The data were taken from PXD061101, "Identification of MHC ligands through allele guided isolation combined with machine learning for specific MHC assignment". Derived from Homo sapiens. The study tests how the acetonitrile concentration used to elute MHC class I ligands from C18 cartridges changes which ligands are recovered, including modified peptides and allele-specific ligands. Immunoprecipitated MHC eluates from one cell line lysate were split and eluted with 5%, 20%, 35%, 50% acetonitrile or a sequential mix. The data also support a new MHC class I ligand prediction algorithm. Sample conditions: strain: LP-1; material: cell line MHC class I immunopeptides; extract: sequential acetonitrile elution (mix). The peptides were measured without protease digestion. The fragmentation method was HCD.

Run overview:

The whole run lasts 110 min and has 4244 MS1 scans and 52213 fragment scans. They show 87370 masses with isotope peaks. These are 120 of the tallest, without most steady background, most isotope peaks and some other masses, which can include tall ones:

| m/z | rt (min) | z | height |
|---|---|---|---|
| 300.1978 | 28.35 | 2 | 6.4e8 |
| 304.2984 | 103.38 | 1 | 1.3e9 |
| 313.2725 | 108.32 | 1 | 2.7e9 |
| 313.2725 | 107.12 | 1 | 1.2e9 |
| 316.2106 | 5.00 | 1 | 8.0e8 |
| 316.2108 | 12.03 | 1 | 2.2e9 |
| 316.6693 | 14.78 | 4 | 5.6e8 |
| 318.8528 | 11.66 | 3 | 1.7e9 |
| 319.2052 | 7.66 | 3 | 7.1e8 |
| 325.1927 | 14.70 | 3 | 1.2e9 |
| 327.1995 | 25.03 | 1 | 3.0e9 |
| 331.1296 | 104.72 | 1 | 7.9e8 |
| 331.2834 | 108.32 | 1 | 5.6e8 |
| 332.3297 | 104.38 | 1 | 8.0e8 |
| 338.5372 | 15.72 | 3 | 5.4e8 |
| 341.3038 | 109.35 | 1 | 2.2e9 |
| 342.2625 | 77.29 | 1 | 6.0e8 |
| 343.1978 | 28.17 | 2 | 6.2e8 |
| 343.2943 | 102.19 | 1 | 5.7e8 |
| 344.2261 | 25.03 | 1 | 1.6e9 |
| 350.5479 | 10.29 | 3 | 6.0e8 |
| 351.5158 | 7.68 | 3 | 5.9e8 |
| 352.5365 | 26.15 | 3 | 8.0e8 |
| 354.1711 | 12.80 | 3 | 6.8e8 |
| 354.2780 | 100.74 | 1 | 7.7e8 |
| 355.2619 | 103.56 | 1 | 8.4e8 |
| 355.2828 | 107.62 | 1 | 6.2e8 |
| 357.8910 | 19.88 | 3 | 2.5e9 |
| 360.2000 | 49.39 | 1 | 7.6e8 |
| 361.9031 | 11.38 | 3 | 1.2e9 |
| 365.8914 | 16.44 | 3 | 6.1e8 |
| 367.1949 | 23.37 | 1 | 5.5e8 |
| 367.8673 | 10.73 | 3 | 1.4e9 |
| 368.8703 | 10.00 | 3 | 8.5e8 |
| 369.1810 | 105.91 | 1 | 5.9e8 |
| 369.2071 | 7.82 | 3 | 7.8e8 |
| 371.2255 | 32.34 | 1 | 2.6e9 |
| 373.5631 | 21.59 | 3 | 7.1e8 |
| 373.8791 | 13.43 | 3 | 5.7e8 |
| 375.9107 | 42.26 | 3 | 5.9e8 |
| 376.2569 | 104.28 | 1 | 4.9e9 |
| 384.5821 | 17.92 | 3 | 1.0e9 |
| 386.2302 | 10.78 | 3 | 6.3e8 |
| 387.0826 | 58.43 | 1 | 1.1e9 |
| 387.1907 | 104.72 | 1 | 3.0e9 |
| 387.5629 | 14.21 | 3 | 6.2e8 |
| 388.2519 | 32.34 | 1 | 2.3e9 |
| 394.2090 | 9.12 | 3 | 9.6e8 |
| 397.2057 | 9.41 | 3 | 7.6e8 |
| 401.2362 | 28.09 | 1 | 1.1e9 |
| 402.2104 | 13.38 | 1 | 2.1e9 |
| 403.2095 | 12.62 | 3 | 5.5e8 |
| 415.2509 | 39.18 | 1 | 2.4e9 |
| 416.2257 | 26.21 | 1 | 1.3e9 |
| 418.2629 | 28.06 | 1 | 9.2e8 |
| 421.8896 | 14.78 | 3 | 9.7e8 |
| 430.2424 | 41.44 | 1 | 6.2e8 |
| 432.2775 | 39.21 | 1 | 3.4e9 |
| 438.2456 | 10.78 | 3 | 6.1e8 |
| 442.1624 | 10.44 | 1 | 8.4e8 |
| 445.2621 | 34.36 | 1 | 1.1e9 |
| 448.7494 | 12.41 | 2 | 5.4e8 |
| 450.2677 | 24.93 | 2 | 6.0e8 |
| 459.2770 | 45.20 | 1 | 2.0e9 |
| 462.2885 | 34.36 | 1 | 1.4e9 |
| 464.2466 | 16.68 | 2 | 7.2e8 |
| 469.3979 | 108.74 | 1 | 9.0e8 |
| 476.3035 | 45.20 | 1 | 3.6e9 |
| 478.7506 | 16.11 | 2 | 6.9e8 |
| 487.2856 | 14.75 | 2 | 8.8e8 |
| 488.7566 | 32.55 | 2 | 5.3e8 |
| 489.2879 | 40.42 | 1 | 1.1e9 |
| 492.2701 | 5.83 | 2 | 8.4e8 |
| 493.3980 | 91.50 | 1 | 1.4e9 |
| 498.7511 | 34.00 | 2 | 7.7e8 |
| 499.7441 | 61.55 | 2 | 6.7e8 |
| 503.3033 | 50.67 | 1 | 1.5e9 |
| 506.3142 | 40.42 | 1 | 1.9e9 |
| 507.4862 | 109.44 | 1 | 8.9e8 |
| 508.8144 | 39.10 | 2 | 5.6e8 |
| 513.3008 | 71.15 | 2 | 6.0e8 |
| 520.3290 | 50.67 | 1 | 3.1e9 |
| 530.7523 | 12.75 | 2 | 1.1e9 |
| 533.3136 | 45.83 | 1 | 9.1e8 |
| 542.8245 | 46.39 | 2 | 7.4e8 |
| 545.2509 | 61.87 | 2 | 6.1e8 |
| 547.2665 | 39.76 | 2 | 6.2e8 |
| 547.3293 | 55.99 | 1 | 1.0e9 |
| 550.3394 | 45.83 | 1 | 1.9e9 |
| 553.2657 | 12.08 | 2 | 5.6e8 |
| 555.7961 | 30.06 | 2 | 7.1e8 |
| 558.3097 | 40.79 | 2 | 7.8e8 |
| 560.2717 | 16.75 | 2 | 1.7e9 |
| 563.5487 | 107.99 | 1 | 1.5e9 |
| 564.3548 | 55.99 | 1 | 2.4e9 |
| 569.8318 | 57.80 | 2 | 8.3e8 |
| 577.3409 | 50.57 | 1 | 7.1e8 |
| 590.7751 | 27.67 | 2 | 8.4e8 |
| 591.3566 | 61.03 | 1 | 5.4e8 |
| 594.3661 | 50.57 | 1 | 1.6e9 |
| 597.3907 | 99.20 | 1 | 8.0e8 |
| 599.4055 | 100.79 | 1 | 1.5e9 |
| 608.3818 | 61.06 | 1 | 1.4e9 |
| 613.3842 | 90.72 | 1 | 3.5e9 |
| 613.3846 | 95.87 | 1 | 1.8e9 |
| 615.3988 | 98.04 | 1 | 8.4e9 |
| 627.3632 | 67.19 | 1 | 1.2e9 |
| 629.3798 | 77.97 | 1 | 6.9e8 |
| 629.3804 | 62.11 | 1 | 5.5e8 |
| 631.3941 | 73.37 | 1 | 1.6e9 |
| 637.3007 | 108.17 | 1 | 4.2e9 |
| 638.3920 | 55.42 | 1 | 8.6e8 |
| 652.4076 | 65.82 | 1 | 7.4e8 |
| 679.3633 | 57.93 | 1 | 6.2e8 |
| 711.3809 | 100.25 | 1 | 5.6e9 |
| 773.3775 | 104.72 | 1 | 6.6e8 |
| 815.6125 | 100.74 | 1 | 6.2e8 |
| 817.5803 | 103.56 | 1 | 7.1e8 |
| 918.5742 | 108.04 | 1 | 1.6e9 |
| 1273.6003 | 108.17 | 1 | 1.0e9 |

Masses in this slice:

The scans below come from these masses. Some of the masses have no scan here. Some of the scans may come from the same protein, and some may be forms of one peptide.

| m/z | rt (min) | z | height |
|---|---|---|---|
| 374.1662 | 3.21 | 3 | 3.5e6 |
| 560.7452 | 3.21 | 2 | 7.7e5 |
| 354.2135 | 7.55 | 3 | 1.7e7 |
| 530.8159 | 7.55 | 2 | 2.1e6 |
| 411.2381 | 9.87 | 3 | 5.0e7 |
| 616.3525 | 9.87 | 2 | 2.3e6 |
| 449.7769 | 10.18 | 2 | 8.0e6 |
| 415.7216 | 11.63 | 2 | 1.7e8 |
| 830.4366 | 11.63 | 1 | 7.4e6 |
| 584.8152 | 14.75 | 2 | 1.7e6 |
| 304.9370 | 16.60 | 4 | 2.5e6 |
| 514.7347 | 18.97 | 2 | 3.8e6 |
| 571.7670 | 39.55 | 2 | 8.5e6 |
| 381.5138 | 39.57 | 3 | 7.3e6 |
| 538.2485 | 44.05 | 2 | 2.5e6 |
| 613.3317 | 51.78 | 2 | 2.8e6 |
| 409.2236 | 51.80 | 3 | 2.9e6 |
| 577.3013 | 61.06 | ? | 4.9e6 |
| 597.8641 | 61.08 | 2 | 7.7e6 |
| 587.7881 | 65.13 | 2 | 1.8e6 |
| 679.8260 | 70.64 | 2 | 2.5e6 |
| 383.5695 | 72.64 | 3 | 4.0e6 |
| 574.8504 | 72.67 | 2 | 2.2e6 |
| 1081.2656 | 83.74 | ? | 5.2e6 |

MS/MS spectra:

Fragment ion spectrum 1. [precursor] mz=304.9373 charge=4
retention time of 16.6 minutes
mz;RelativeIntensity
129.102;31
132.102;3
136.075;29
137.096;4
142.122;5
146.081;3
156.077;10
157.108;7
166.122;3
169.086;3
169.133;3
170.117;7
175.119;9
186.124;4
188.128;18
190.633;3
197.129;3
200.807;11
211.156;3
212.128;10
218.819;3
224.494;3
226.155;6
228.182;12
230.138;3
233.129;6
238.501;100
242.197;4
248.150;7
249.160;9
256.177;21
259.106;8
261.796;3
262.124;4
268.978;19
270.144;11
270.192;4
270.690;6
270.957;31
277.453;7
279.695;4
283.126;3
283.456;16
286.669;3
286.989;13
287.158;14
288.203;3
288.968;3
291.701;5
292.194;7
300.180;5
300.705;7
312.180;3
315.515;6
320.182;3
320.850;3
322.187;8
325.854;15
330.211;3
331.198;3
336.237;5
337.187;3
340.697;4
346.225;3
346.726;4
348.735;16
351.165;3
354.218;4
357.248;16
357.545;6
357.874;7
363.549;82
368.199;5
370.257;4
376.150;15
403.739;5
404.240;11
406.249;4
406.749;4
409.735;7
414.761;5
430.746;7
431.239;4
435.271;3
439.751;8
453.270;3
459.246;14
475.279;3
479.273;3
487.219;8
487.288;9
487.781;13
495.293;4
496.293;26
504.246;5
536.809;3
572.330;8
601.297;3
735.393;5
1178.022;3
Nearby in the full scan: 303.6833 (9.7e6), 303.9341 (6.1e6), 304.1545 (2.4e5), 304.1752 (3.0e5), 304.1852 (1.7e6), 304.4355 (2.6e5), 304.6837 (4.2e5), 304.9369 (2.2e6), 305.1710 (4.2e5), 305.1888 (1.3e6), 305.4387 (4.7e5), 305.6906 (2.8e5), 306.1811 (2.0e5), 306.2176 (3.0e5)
Rank 1: KPYDLRRRL [99%]
Fragment matches: 132.10 y1, 136.08 imm. Y, 200.81 y4^3, 226.16 b2, 238.50 y5^3, 270.19 y2-H2O, 288.20 y2, 292.19 y4-NH3^2, 300.71 y4^2, 331.20 y7^3, 348.74 y5-NH3^2, 357.25 y5^2, 363.55 y8^3, 376.15 int(PYD), 406.25 y6-NH3^2, 406.75 y6-NH3^2 iso1, 414.76 y6^2, 487.22 b4-NH3, 487.29 y7-H2O^2, 487.78 y7-NH3^2, 496.29 y7^2, 504.25 b4

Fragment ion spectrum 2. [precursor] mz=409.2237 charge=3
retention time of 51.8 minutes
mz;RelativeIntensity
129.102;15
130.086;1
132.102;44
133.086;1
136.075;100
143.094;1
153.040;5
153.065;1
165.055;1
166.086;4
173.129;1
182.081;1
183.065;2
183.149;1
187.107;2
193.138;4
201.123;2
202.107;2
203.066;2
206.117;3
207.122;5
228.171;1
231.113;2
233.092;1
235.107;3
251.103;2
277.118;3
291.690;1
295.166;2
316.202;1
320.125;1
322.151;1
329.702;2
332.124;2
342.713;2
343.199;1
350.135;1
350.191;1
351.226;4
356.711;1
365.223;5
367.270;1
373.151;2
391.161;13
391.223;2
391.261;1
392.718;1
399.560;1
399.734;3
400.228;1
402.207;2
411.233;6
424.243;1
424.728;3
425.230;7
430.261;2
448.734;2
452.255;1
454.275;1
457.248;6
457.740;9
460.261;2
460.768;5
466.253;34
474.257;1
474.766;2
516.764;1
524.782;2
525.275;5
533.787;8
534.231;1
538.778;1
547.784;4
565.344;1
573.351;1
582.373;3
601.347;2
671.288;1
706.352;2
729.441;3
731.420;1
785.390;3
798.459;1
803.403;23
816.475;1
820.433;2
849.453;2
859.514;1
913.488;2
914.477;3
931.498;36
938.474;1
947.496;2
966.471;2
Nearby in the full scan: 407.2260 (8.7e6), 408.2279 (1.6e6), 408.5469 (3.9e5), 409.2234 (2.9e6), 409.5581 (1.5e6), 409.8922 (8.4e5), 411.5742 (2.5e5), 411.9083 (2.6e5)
Rank 1: KPRTVFSDYL [99%]
Fragment matches: 132.10 y1, 136.08 imm. Y, 173.13 int(TV-CO), 201.12 int(TV), 203.07 int(SD), 235.11 int(FS), 291.69 b5^2, 295.17 y2, 332.12 int(FSD-H2O), 350.14 int(FSD), 356.71 b6-NH3^2, 365.22 b6^2, 399.73 b7-H2O^2, 400.23 b7-NH3^2, 454.28 int(PRTV), 457.25 b8-H2O^2, 457.74 b8-NH3^2, 466.25 b8^2, 538.78 b9-H2O^2, 547.78 b9^2, 565.34 b5-NH3, 582.37 b5, 601.35 int(PRTVF), 729.44 b6, 798.46 b7-H2O, 816.48 b7, 913.49 b8-H2O, 914.48 b8-NH3, 931.50 b8

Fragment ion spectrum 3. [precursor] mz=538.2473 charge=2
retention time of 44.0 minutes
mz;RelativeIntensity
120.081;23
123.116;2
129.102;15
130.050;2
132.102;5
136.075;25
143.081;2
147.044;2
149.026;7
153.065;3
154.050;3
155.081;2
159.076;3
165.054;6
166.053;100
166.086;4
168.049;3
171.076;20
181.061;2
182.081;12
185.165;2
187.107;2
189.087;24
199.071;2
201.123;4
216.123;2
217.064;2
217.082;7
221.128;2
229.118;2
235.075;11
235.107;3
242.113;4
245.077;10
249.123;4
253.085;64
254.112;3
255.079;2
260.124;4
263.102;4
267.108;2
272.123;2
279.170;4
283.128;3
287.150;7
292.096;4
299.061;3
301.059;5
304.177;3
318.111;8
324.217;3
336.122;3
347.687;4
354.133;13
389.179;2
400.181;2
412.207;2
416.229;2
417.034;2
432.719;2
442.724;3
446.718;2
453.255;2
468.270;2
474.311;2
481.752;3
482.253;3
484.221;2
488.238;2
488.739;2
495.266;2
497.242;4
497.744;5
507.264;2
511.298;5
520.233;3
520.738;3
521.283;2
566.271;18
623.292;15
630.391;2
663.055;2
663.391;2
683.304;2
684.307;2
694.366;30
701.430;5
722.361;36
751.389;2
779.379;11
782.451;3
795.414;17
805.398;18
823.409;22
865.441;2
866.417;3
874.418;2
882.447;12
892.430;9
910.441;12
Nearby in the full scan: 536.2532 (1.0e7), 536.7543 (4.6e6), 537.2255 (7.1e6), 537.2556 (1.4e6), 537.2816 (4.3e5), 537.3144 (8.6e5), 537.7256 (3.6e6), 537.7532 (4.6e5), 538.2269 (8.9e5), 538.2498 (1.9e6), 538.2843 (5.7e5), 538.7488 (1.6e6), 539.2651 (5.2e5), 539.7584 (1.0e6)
Rank 1: FRFDGVTSM(ox) [95%]
Fragment matches: 120.08 imm. F, 166.05 y1, 189.09 y2-CH4SO, 201.12 int(VT), 235.08 y2-H2O, 235.11 int(FD-CO), 253.09 y2, 263.10 int(FD), 272.12 int(DGV), 287.15 b2-NH3, 304.18 b2, 336.12 y3-H2O, 354.13 y3, 412.21 b7^2, 446.72 b8-H2O^2, 566.27 b4, 623.29 b5, 694.37 a6, 722.36 b6, 795.41 a7, 805.40 b7-H2O, 823.41 b7, 882.45 a8, 892.43 b8-H2O, 910.44 b8

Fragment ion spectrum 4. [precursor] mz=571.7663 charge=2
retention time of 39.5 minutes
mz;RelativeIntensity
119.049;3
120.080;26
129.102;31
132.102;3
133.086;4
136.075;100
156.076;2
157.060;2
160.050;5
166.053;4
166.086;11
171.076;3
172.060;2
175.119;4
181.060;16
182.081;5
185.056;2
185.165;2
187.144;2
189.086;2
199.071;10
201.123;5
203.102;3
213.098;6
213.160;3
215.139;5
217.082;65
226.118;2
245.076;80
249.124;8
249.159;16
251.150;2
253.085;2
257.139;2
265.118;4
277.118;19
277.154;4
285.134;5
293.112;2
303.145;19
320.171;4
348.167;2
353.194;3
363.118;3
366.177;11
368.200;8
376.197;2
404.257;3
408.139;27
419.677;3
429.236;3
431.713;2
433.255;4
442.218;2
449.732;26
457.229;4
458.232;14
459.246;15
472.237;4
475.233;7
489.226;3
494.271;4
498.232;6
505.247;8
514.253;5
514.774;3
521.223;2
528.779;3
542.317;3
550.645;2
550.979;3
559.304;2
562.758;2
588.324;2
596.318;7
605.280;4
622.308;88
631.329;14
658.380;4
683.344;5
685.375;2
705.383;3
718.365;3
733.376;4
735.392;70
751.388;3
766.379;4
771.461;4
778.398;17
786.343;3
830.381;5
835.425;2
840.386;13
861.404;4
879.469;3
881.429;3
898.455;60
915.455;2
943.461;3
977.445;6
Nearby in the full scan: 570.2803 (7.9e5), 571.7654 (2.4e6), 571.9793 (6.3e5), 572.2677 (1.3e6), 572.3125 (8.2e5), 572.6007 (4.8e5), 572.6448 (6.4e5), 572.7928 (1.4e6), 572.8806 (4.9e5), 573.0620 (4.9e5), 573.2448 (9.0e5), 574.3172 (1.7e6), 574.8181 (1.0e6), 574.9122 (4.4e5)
Rank 1: DEYIYRHF [99%]
Fragment matches: 120.08 imm. F, 136.08 imm. Y, 166.09 y1, 217.08 a2, 245.08 b2, 249.16 int(YI-CO), 265.12 int(EY-CO), 277.15 int(YI), 285.13 y2-H2O, 293.11 int(EY), 303.15 y2, 320.17 int(YR), 368.20 y5^2, 408.14 b3, 433.26 int(IYR), 442.22 y3-NH3, 449.73 y6^2, 457.23 int(YRH), 459.25 y3, 489.23 b7^2, 505.25 y7-H2O^2, 514.25 y7^2, 521.22 b4, 562.76 precursor-H2O^2, 596.32 int(YIYR), 605.28 y4-NH3, 622.31 y4, 718.37 y5-NH3, 735.39 y5, 840.39 b6, 881.43 y6-NH3, 898.46 y6, 977.45 b7

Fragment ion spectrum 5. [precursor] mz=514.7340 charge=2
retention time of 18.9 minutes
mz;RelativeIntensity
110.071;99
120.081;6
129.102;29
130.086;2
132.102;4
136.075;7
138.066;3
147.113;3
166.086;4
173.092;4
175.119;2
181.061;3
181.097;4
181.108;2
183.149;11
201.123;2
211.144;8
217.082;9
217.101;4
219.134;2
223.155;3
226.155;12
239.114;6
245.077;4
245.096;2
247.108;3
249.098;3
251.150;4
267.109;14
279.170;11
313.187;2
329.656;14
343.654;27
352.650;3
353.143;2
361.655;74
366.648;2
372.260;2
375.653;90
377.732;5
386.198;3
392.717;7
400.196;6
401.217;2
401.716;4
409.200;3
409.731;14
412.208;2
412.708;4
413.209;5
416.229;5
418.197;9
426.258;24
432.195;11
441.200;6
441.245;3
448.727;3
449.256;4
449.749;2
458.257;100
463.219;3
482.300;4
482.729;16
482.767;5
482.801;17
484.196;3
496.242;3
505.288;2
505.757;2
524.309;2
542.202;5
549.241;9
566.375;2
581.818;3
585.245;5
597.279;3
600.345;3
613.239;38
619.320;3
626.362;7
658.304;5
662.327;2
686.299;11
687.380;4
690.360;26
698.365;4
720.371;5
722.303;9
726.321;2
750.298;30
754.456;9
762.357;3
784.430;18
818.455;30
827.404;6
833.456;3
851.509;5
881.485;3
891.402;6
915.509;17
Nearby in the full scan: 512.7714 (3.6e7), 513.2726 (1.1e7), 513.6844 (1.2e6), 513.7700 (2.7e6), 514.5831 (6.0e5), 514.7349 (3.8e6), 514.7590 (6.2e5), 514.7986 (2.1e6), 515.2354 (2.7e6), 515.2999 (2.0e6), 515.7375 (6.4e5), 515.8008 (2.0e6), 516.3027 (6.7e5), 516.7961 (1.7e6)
Rank 1: HEM(ox)QAHIF [99%]
Fragment matches: 110.07 imm. H, 120.08 imm. F, 166.09 y1, 239.11 a2, 249.10 b2-H2O, 267.11 b2, 279.17 y2, 366.65 b6-H2O^2, 375.65 b6^2, 416.23 y3, 432.20 b7^2, 484.20 int(M(ox)QAH), 542.20 b4, 549.24 b5-CH4SO, 585.25 a5, 613.24 b5, 686.30 b6-CH4SO, 698.37 y6-CH4SO, 722.30 a6, 750.30 b6, 762.36 y6, 827.40 y7-CH4SO, 891.40 y7

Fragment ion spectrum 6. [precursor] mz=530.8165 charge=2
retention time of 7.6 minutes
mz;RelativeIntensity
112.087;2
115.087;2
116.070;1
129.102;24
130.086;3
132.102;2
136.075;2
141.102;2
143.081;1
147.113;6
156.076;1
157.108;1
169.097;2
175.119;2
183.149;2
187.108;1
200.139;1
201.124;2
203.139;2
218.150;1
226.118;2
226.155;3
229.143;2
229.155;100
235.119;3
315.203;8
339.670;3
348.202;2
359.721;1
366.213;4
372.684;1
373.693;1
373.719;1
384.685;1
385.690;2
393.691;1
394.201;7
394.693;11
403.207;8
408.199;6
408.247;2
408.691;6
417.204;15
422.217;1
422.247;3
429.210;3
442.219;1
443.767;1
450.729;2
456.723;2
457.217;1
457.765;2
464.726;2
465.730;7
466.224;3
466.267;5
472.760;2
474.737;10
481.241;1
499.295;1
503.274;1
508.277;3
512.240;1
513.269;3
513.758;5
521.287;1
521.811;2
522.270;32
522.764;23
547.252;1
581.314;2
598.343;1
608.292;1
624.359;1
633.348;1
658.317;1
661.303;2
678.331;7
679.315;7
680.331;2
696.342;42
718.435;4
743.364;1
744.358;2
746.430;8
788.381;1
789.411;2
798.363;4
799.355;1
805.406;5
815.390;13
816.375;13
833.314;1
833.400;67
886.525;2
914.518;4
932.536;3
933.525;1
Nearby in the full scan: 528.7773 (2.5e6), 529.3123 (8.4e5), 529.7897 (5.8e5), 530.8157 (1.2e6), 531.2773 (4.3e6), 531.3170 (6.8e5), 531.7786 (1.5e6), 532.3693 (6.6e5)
Rank 1: KFRSNLPAK [90%]
Fragment matches: 112.09 imm. R-NH3, 129.10 y1-H2O, 130.09 y1-NH3, 147.11 y1, 200.14 y2-H2O, 201.12 y2-NH3, 218.15 y2, 315.20 y3, 373.72 b6^2, 422.25 b7^2, 457.77 b8^2, 521.81 precursor-H2O^2, 633.35 b5, 718.44 a6, 746.43 b6, 886.53 a8, 914.52 b8, 932.54 y8

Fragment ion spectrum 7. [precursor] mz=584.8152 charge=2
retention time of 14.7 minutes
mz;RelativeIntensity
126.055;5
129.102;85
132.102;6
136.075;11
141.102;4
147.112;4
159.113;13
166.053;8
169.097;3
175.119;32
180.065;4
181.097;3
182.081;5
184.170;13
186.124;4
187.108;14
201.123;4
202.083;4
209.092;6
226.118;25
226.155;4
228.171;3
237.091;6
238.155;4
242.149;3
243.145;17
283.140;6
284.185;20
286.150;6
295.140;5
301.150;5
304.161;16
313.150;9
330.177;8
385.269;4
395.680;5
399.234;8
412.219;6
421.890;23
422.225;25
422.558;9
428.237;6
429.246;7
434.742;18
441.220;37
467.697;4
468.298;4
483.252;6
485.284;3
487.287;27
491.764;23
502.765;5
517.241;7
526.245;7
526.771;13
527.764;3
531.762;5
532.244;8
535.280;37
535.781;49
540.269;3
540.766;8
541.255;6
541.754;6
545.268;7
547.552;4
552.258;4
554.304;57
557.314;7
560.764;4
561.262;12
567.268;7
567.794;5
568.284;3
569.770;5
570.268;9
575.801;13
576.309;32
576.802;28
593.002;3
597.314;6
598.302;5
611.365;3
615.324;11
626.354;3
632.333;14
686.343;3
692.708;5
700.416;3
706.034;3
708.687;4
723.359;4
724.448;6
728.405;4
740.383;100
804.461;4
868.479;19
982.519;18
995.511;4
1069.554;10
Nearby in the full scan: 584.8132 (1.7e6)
Rank 1: VSNKWLHER [99%]
Fragment matches: 159.11 a2, 169.10 b2-H2O, 175.12 y1, 187.11 b2, 202.08 int(SN), 243.15 int(NK), 283.14 b3-H2O, 286.15 y2-H2O, 301.15 b3, 304.16 y2, 330.18 int(SNK), 412.22 b4-NH3, 429.25 b4, 434.74 y6^2, 441.22 y3, 483.25 y7-NH3^2, 491.76 y7^2, 526.77 y8-NH3^2, 535.28 y8^2, 535.78 y8^2 iso1, 554.30 y4, 597.31 b5-H2O, 598.30 b5-NH3, 615.32 b5, 700.42 a6, 723.36 y5-NH3, 728.41 b6, 740.38 y5, 868.48 y6, 982.52 y7, 1069.55 y8

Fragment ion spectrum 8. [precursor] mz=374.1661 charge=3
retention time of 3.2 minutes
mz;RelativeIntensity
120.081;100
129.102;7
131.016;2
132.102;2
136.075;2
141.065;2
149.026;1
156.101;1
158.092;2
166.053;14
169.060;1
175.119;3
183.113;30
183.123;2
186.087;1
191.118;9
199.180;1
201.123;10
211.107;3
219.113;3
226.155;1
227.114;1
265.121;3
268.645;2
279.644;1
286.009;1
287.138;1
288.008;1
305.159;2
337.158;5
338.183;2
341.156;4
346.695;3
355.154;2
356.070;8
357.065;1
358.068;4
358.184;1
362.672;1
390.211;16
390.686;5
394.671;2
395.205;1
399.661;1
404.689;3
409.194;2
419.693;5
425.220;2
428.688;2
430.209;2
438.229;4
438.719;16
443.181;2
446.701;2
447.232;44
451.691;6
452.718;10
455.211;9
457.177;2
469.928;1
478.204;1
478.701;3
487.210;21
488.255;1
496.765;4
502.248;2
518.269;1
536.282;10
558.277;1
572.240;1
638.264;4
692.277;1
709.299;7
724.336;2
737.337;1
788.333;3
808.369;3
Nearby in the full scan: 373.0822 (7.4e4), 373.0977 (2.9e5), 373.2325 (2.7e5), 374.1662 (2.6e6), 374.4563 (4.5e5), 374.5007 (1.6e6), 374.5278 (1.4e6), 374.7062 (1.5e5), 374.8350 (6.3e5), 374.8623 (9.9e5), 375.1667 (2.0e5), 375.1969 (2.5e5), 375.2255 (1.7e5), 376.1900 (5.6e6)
Rank 1: FANDDRHVM(ox) [99%]
Fragment matches: 120.08 imm. F, 158.09 int(AN-CO), 166.05 y1, 186.09 int(AN), 191.12 a2, 201.12 y2-CH4SO, 219.11 b2, 265.12 y2, 279.64 y4^2, 305.16 a3, 337.16 y5^2, 338.18 y3-CH4SO, 362.67 y6-CH4SO^2, 394.67 y6^2, 409.19 int(DRH), 419.69 y7-CH4SO^2, 428.69 b7^2, 443.18 y7-NH3^2, 451.69 y7^2, 455.21 y8-CH4SO^2, 478.20 y8-H2O^2, 478.70 y8-NH3^2, 487.21 y8^2, 558.28 y4, 724.34 y6-CH4SO, 788.33 y6

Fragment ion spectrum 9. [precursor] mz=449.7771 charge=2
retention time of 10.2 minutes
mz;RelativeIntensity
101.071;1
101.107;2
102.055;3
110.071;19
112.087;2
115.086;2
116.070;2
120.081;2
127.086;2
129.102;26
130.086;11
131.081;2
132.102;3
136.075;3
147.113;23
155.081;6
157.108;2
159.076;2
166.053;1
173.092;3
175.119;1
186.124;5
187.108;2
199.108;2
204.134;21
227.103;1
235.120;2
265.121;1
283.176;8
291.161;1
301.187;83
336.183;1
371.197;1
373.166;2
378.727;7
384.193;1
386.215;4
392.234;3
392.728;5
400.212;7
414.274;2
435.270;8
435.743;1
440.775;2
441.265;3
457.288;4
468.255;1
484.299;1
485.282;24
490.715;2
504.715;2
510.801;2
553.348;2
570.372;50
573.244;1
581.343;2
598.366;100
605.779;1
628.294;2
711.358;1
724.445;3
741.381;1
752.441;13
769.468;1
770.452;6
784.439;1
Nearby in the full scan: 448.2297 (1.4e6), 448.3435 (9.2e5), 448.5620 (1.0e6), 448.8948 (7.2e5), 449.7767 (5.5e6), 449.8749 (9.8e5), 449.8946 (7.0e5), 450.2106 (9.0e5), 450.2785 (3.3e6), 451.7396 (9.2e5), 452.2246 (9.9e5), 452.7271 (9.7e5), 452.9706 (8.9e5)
Rank 1: RVGTALPGK [99%]
Fragment matches: 101.11 imm. K, 112.09 imm. R-NH3, 127.09 int(PG-CO), 129.10 y1-H2O, 130.09 y1-NH3, 131.08 int(GT-CO), 147.11 y1, 155.08 int(PG), 159.08 int(GT), 173.09 int(TA), 186.12 y2-H2O, 187.11 y2-NH3, 204.13 y2, 283.18 y3-H2O, 301.19 y3, 414.27 y4, 440.78 precursor-H2O^2, 441.27 precursor-NH3^2, 457.29 a5, 468.26 b5-NH3, 485.28 b5, 570.37 a6, 581.34 b6-NH3, 598.37 b6, 724.45 a8, 752.44 b8

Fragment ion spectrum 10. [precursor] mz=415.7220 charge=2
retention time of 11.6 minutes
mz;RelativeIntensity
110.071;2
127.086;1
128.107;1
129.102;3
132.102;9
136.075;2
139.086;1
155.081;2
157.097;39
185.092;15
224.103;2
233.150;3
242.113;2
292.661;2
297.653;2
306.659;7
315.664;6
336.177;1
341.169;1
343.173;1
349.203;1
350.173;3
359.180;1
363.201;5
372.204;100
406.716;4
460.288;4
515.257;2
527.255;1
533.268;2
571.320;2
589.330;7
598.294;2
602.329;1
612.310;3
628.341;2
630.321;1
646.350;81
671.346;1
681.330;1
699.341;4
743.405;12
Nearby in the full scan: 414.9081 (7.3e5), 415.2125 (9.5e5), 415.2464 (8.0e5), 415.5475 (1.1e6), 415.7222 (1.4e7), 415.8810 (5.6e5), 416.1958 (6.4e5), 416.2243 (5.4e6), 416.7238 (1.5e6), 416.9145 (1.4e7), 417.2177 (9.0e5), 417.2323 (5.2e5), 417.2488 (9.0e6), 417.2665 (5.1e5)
Rank 1: SPGERATL [99%]
Fragment matches: 127.09 int(PG-CO), 132.10 y1, 155.08 int(PG), 157.10 a2, 185.09 b2, 224.10 b3-H2O, 233.15 y2, 242.11 b3, 341.17 b7-H2O^2, 343.17 int(GER), 350.17 b7^2, 363.20 y7-H2O^2, 372.20 y7^2, 406.72 precursor-H2O^2, 460.29 y4, 527.26 b5, 571.32 y5-H2O, 589.33 y5, 598.29 b6, 612.31 int(PGERAT), 628.34 y6-H2O, 646.35 y6, 671.35 a7, 681.33 b7-H2O, 699.34 b7, 743.41 y7

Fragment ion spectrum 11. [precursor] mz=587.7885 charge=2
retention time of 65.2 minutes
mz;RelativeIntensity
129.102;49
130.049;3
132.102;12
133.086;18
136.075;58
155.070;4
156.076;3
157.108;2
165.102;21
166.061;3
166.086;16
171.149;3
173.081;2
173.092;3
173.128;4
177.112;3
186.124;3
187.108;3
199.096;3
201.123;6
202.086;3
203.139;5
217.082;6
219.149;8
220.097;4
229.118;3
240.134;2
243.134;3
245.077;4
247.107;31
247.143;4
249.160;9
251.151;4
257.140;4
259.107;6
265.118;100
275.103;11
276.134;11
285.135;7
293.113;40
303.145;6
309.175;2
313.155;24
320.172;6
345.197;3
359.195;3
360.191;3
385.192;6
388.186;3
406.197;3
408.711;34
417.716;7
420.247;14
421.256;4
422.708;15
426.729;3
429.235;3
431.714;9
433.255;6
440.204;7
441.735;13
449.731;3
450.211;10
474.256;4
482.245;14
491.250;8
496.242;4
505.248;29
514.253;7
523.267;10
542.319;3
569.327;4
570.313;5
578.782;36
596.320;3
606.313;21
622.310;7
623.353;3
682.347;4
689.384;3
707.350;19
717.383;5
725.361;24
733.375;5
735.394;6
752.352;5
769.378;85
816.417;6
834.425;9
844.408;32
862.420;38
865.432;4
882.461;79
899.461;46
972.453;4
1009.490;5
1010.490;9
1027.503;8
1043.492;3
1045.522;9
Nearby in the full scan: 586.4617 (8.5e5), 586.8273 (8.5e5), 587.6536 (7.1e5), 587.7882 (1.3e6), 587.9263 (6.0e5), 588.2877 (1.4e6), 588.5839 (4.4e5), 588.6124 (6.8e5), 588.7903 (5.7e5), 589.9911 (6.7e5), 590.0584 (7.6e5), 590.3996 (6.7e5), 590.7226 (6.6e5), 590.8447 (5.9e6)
Rank 1: EYIYRHFF [99%]
Fragment matches: 136.08 imm. Y, 166.09 y1, 257.14 int(HF-CO), 265.12 a2, 275.10 b2-H2O, 285.14 int(HF), 293.11 b2, 313.16 y2, 320.17 int(YR), 385.19 y5^2, 388.19 b3-H2O, 406.20 b3, 422.71 b6-H2O^2, 431.71 b6^2, 433.26 int(IYR), 441.74 y6^2, 450.21 y3, 496.24 b7-H2O^2, 505.25 b7^2, 523.27 y7^2, 570.31 int(IYRH), 578.78 precursor-H2O^2, 596.32 int(YIYR), 606.31 y4, 707.35 b5-H2O, 725.36 b5, 752.35 y5-NH3, 769.38 y5, 834.43 a6, 844.41 b6-H2O, 862.42 b6, 865.43 y6-NH3, 882.46 y6, 1009.49 b7, 1045.52 y7

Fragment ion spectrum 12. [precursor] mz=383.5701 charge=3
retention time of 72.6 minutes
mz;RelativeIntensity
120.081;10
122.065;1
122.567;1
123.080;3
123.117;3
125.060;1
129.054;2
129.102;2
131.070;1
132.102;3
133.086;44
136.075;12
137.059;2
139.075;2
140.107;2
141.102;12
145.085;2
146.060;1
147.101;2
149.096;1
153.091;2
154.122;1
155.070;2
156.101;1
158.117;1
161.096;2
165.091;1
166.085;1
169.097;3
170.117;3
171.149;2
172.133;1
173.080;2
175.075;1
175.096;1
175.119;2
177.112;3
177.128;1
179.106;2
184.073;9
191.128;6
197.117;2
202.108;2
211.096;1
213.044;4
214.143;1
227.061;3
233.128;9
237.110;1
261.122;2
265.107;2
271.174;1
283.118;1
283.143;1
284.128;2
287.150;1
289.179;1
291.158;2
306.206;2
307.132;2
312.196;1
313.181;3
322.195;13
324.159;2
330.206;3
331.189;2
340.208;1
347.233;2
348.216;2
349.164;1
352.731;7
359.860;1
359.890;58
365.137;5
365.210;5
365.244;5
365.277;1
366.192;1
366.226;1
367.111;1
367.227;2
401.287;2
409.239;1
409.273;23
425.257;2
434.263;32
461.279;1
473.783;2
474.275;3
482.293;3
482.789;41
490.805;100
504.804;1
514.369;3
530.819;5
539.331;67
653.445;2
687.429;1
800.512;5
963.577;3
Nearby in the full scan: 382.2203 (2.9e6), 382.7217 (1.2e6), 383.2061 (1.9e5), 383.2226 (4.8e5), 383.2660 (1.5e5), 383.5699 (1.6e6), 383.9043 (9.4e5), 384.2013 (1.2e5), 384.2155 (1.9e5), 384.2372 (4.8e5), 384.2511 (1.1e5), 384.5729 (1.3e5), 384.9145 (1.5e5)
Rank 1: APYFRLLRL [99%]
Fragment matches: 120.08 imm. F, 132.10 y1, 136.08 imm. Y, 141.10 a2, 169.10 b2, 233.13 int(PY-CO), 261.12 int(PY), 271.17 y2-NH3, 359.89 y8^3, 401.29 y3, 409.27 y6^2, 482.29 y7-NH3^2, 490.81 y7^2, 514.37 y4, 530.82 y8-NH3^2, 539.33 y8^2, 653.45 y5-NH3, 800.51 y6-NH3, 963.58 y7-NH3

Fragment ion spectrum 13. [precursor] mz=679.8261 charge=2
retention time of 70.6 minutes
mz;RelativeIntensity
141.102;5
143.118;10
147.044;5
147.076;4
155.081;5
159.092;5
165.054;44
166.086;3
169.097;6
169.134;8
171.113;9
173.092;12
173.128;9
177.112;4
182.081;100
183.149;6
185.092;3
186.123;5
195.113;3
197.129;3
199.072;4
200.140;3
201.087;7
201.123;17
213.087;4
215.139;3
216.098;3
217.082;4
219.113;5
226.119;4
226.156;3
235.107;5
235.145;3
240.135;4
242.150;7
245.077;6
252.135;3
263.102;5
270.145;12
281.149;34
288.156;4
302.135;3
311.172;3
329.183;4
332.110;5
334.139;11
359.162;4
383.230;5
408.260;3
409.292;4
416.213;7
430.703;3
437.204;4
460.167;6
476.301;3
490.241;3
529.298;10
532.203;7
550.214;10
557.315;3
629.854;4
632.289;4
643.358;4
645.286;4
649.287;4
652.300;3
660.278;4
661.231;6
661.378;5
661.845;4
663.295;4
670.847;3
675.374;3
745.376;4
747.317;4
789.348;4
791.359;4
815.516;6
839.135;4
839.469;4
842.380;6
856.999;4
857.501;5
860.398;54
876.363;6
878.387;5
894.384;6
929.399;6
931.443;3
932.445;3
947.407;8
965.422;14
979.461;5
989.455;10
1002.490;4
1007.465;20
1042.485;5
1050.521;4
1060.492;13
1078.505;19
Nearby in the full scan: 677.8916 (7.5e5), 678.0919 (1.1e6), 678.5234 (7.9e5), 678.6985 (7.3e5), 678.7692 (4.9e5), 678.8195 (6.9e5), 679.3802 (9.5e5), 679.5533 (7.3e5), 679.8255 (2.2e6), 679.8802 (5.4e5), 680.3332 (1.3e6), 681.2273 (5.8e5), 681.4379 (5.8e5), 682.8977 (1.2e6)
Rank 1: ISSLQSEDFAVY [99%]
Fragment matches: 143.12 int(AV-CO), 171.11 int(AV), 173.13 a2, 182.08 y1, 199.07 int(SE-H2O), 201.12 b2, 216.10 int(QS), 217.08 int(SE), 219.11 int(FA), 235.11 int(DF-CO), 242.15 int(LQ), 245.08 int(ED), 263.10 int(DF), 270.15 b3-H2O, 281.15 y2, 288.16 b3, 311.17 int(SLQ-H2O), 329.18 int(SLQ), 332.11 int(SED), 334.14 int(DFA), 383.23 b4-H2O, 416.21 int(SSLQ), 460.17 int(QSED), 529.30 b5, 745.38 b7, 860.40 b8, 989.46 b9-H2O, 1007.47 b9, 1060.49 b10-H2O, 1078.51 b10

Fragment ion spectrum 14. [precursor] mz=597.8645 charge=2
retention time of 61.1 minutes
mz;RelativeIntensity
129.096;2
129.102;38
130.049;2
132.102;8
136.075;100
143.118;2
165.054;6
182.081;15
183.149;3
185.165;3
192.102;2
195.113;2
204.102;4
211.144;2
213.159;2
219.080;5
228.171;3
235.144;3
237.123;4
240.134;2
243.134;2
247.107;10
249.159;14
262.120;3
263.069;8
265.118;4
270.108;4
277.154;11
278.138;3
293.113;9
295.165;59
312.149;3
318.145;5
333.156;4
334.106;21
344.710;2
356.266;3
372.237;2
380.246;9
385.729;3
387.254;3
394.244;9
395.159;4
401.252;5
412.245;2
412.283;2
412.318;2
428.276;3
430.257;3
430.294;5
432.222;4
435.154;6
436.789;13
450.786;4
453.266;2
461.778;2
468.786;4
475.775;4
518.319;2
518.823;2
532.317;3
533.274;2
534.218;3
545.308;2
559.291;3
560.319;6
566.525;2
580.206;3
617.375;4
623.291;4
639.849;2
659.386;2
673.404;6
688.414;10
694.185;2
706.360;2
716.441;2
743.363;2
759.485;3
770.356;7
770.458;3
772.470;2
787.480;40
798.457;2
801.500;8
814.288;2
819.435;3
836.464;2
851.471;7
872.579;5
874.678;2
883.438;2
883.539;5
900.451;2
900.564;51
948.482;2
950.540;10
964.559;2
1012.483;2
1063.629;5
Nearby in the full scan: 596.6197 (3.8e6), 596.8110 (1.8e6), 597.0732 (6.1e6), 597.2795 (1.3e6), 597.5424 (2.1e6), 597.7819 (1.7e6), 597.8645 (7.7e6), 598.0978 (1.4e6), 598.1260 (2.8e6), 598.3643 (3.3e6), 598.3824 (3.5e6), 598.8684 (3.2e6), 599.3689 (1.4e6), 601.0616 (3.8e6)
Rank 1: KVKNFAVIYL [99%]
Fragment matches: 132.10 y1, 136.08 imm. Y, 185.17 int(VI-CO), 211.14 b2-NH3, 213.16 int(VI), 228.17 b2, 262.12 int(NF), 277.15 y2-H2O, 295.17 y2, 333.16 int(NFA), 344.71 b6^2, 356.27 b3, 385.73 b7-NH3^2, 394.24 b7^2, 432.22 int(NFAV), 450.79 b8^2, 475.78 y8-NH3^2, 532.32 b9^2, 617.38 b5, 688.41 b6, 759.49 a7, 770.46 b7-NH3, 787.48 b7, 883.54 b8-NH3, 900.56 b8, 950.54 y8-NH3, 1063.63 b9

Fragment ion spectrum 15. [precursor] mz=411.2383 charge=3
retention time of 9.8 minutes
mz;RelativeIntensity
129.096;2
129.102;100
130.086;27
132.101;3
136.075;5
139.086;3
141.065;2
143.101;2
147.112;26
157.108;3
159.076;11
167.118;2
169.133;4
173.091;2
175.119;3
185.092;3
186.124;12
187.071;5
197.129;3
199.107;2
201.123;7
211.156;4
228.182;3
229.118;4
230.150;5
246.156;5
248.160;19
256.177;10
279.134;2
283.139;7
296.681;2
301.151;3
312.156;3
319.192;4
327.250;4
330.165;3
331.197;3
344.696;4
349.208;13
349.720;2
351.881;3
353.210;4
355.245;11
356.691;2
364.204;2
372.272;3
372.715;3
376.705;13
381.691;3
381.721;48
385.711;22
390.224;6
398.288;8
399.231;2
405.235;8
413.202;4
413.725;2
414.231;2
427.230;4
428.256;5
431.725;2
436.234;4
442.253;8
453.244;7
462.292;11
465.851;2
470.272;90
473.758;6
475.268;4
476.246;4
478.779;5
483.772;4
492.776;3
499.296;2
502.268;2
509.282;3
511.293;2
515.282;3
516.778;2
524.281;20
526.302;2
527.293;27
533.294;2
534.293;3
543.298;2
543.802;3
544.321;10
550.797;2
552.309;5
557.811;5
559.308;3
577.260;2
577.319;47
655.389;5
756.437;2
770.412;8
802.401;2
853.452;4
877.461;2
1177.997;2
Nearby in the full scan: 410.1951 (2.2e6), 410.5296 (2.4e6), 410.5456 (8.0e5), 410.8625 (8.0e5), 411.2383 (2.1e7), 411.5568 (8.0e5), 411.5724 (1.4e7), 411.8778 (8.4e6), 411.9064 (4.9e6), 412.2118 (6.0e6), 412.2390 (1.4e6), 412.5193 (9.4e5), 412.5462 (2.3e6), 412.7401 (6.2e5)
Rank 1: RVVDGKDLTTK [99%]
Fragment matches: 129.10 y1-H2O, 130.09 y1-NH3, 147.11 y1, 186.12 int(GK), 201.12 int(DL-CO), 228.18 a2, 229.12 int(DL), 230.15 y2-H2O, 248.16 y2, 256.18 b2, 301.15 int(DGK), 312.16 int(DLT-H2O), 319.19 b6-H2O^2, 327.25 a3, 330.17 int(DLT), 331.20 y3-H2O, 344.70 y6-NH3^2, 349.21 y3, 353.21 y6^2, 355.25 b3, 372.72 y7-H2O^2, 376.71 b7-H2O^2, 381.72 y7^2, 385.71 b7^2, 405.24 precursor-H2O^3, 414.23 int(GKDL), 442.25 b8^2, 453.24 b4-NH3, 462.29 y4, 470.27 b4, 483.77 b9-H2O^2, 492.78 b9^2, 499.30 a5, 509.28 b5-H2O, 527.29 b5, 534.29 b10-H2O^2, 543.30 b10^2, 559.31 y5-H2O, 577.32 y5, 655.39 b6, 770.41 b7, 877.46 y8

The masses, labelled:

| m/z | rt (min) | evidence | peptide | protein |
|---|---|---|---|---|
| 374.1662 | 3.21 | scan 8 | FANDDRHVM(ox) | STRBP |
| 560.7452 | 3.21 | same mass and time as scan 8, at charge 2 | FANDDRHVM(ox) | STRBP |
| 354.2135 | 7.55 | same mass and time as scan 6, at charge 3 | KFRSNLPAK | RPL35A |
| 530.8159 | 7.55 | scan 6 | KFRSNLPAK | RPL35A |
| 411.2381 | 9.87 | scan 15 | RVVDGKDLTTK | FANCD2 |
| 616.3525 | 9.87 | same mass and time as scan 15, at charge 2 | RVVDGKDLTTK | FANCD2 |
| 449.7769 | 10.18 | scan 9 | RVGTALPGK | GBE1 |
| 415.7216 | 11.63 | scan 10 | SPGERATL | IGKV3-15 (or a close relative) |
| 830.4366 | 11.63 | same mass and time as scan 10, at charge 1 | SPGERATL | IGKV3-15 (or a close relative) |
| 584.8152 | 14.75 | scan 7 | VSNKWLHER | P4HA1 |
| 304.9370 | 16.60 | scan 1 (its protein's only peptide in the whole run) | KPYDLRRRL | WWP1 (or a close relative) (rests on one peptide) |
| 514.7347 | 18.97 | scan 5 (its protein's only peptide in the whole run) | HEM(ox)QAHIF | AMPD1 (rests on one peptide) |
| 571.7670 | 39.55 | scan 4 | DEYIYRHF | CCPG1 |
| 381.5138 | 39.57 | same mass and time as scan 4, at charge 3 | DEYIYRHF | CCPG1 |
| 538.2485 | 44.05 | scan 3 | FRFDGVTSM(ox) | GBE1 |
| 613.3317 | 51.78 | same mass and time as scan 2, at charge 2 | KPRTVFSDYL | CCPG1 |
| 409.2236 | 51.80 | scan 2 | KPRTVFSDYL | CCPG1 |
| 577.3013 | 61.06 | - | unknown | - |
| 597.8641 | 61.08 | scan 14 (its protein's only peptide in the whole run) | KVKNFAVIYL | TXNL4A (rests on one peptide) |
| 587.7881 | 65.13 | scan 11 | EYIYRHFF | CCPG1 |
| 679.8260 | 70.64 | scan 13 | ISSLQSEDFAVY | IGKV3-15 |
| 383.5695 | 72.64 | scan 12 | APYFRLLRL | FANCD2 |
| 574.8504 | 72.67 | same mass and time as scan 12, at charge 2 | APYFRLLRL | FANCD2 |
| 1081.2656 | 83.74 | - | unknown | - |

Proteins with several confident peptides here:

- Scans 2, 4 and 11: 3 peptides of Cell cycle progression protein 1 (CCPG1, Q9ULG6). These scans cover residues 561-570 and 726-734 of its 757 residues.
- Scans 3 and 9: 2 peptides of 1,4-alpha-glucan-branching enzyme (GBE1, Q04446). These scans cover residues 354-362 and 637-645 of its 702 residues.
- Scans 10 and 13: 2 peptides of Immunoglobulin kappa variable 3-15 (IGKV3-15, P01624). These scans cover residues 34-41 and 95-106 of its 115 residues. 1 of the peptides could also come from a close relative.
- Scans 12 and 15: 2 peptides of Fanconi anemia group D2 protein (FANCD2, Q9BXW9). These scans cover residues 185-195 and 731-739 of its 1451 residues.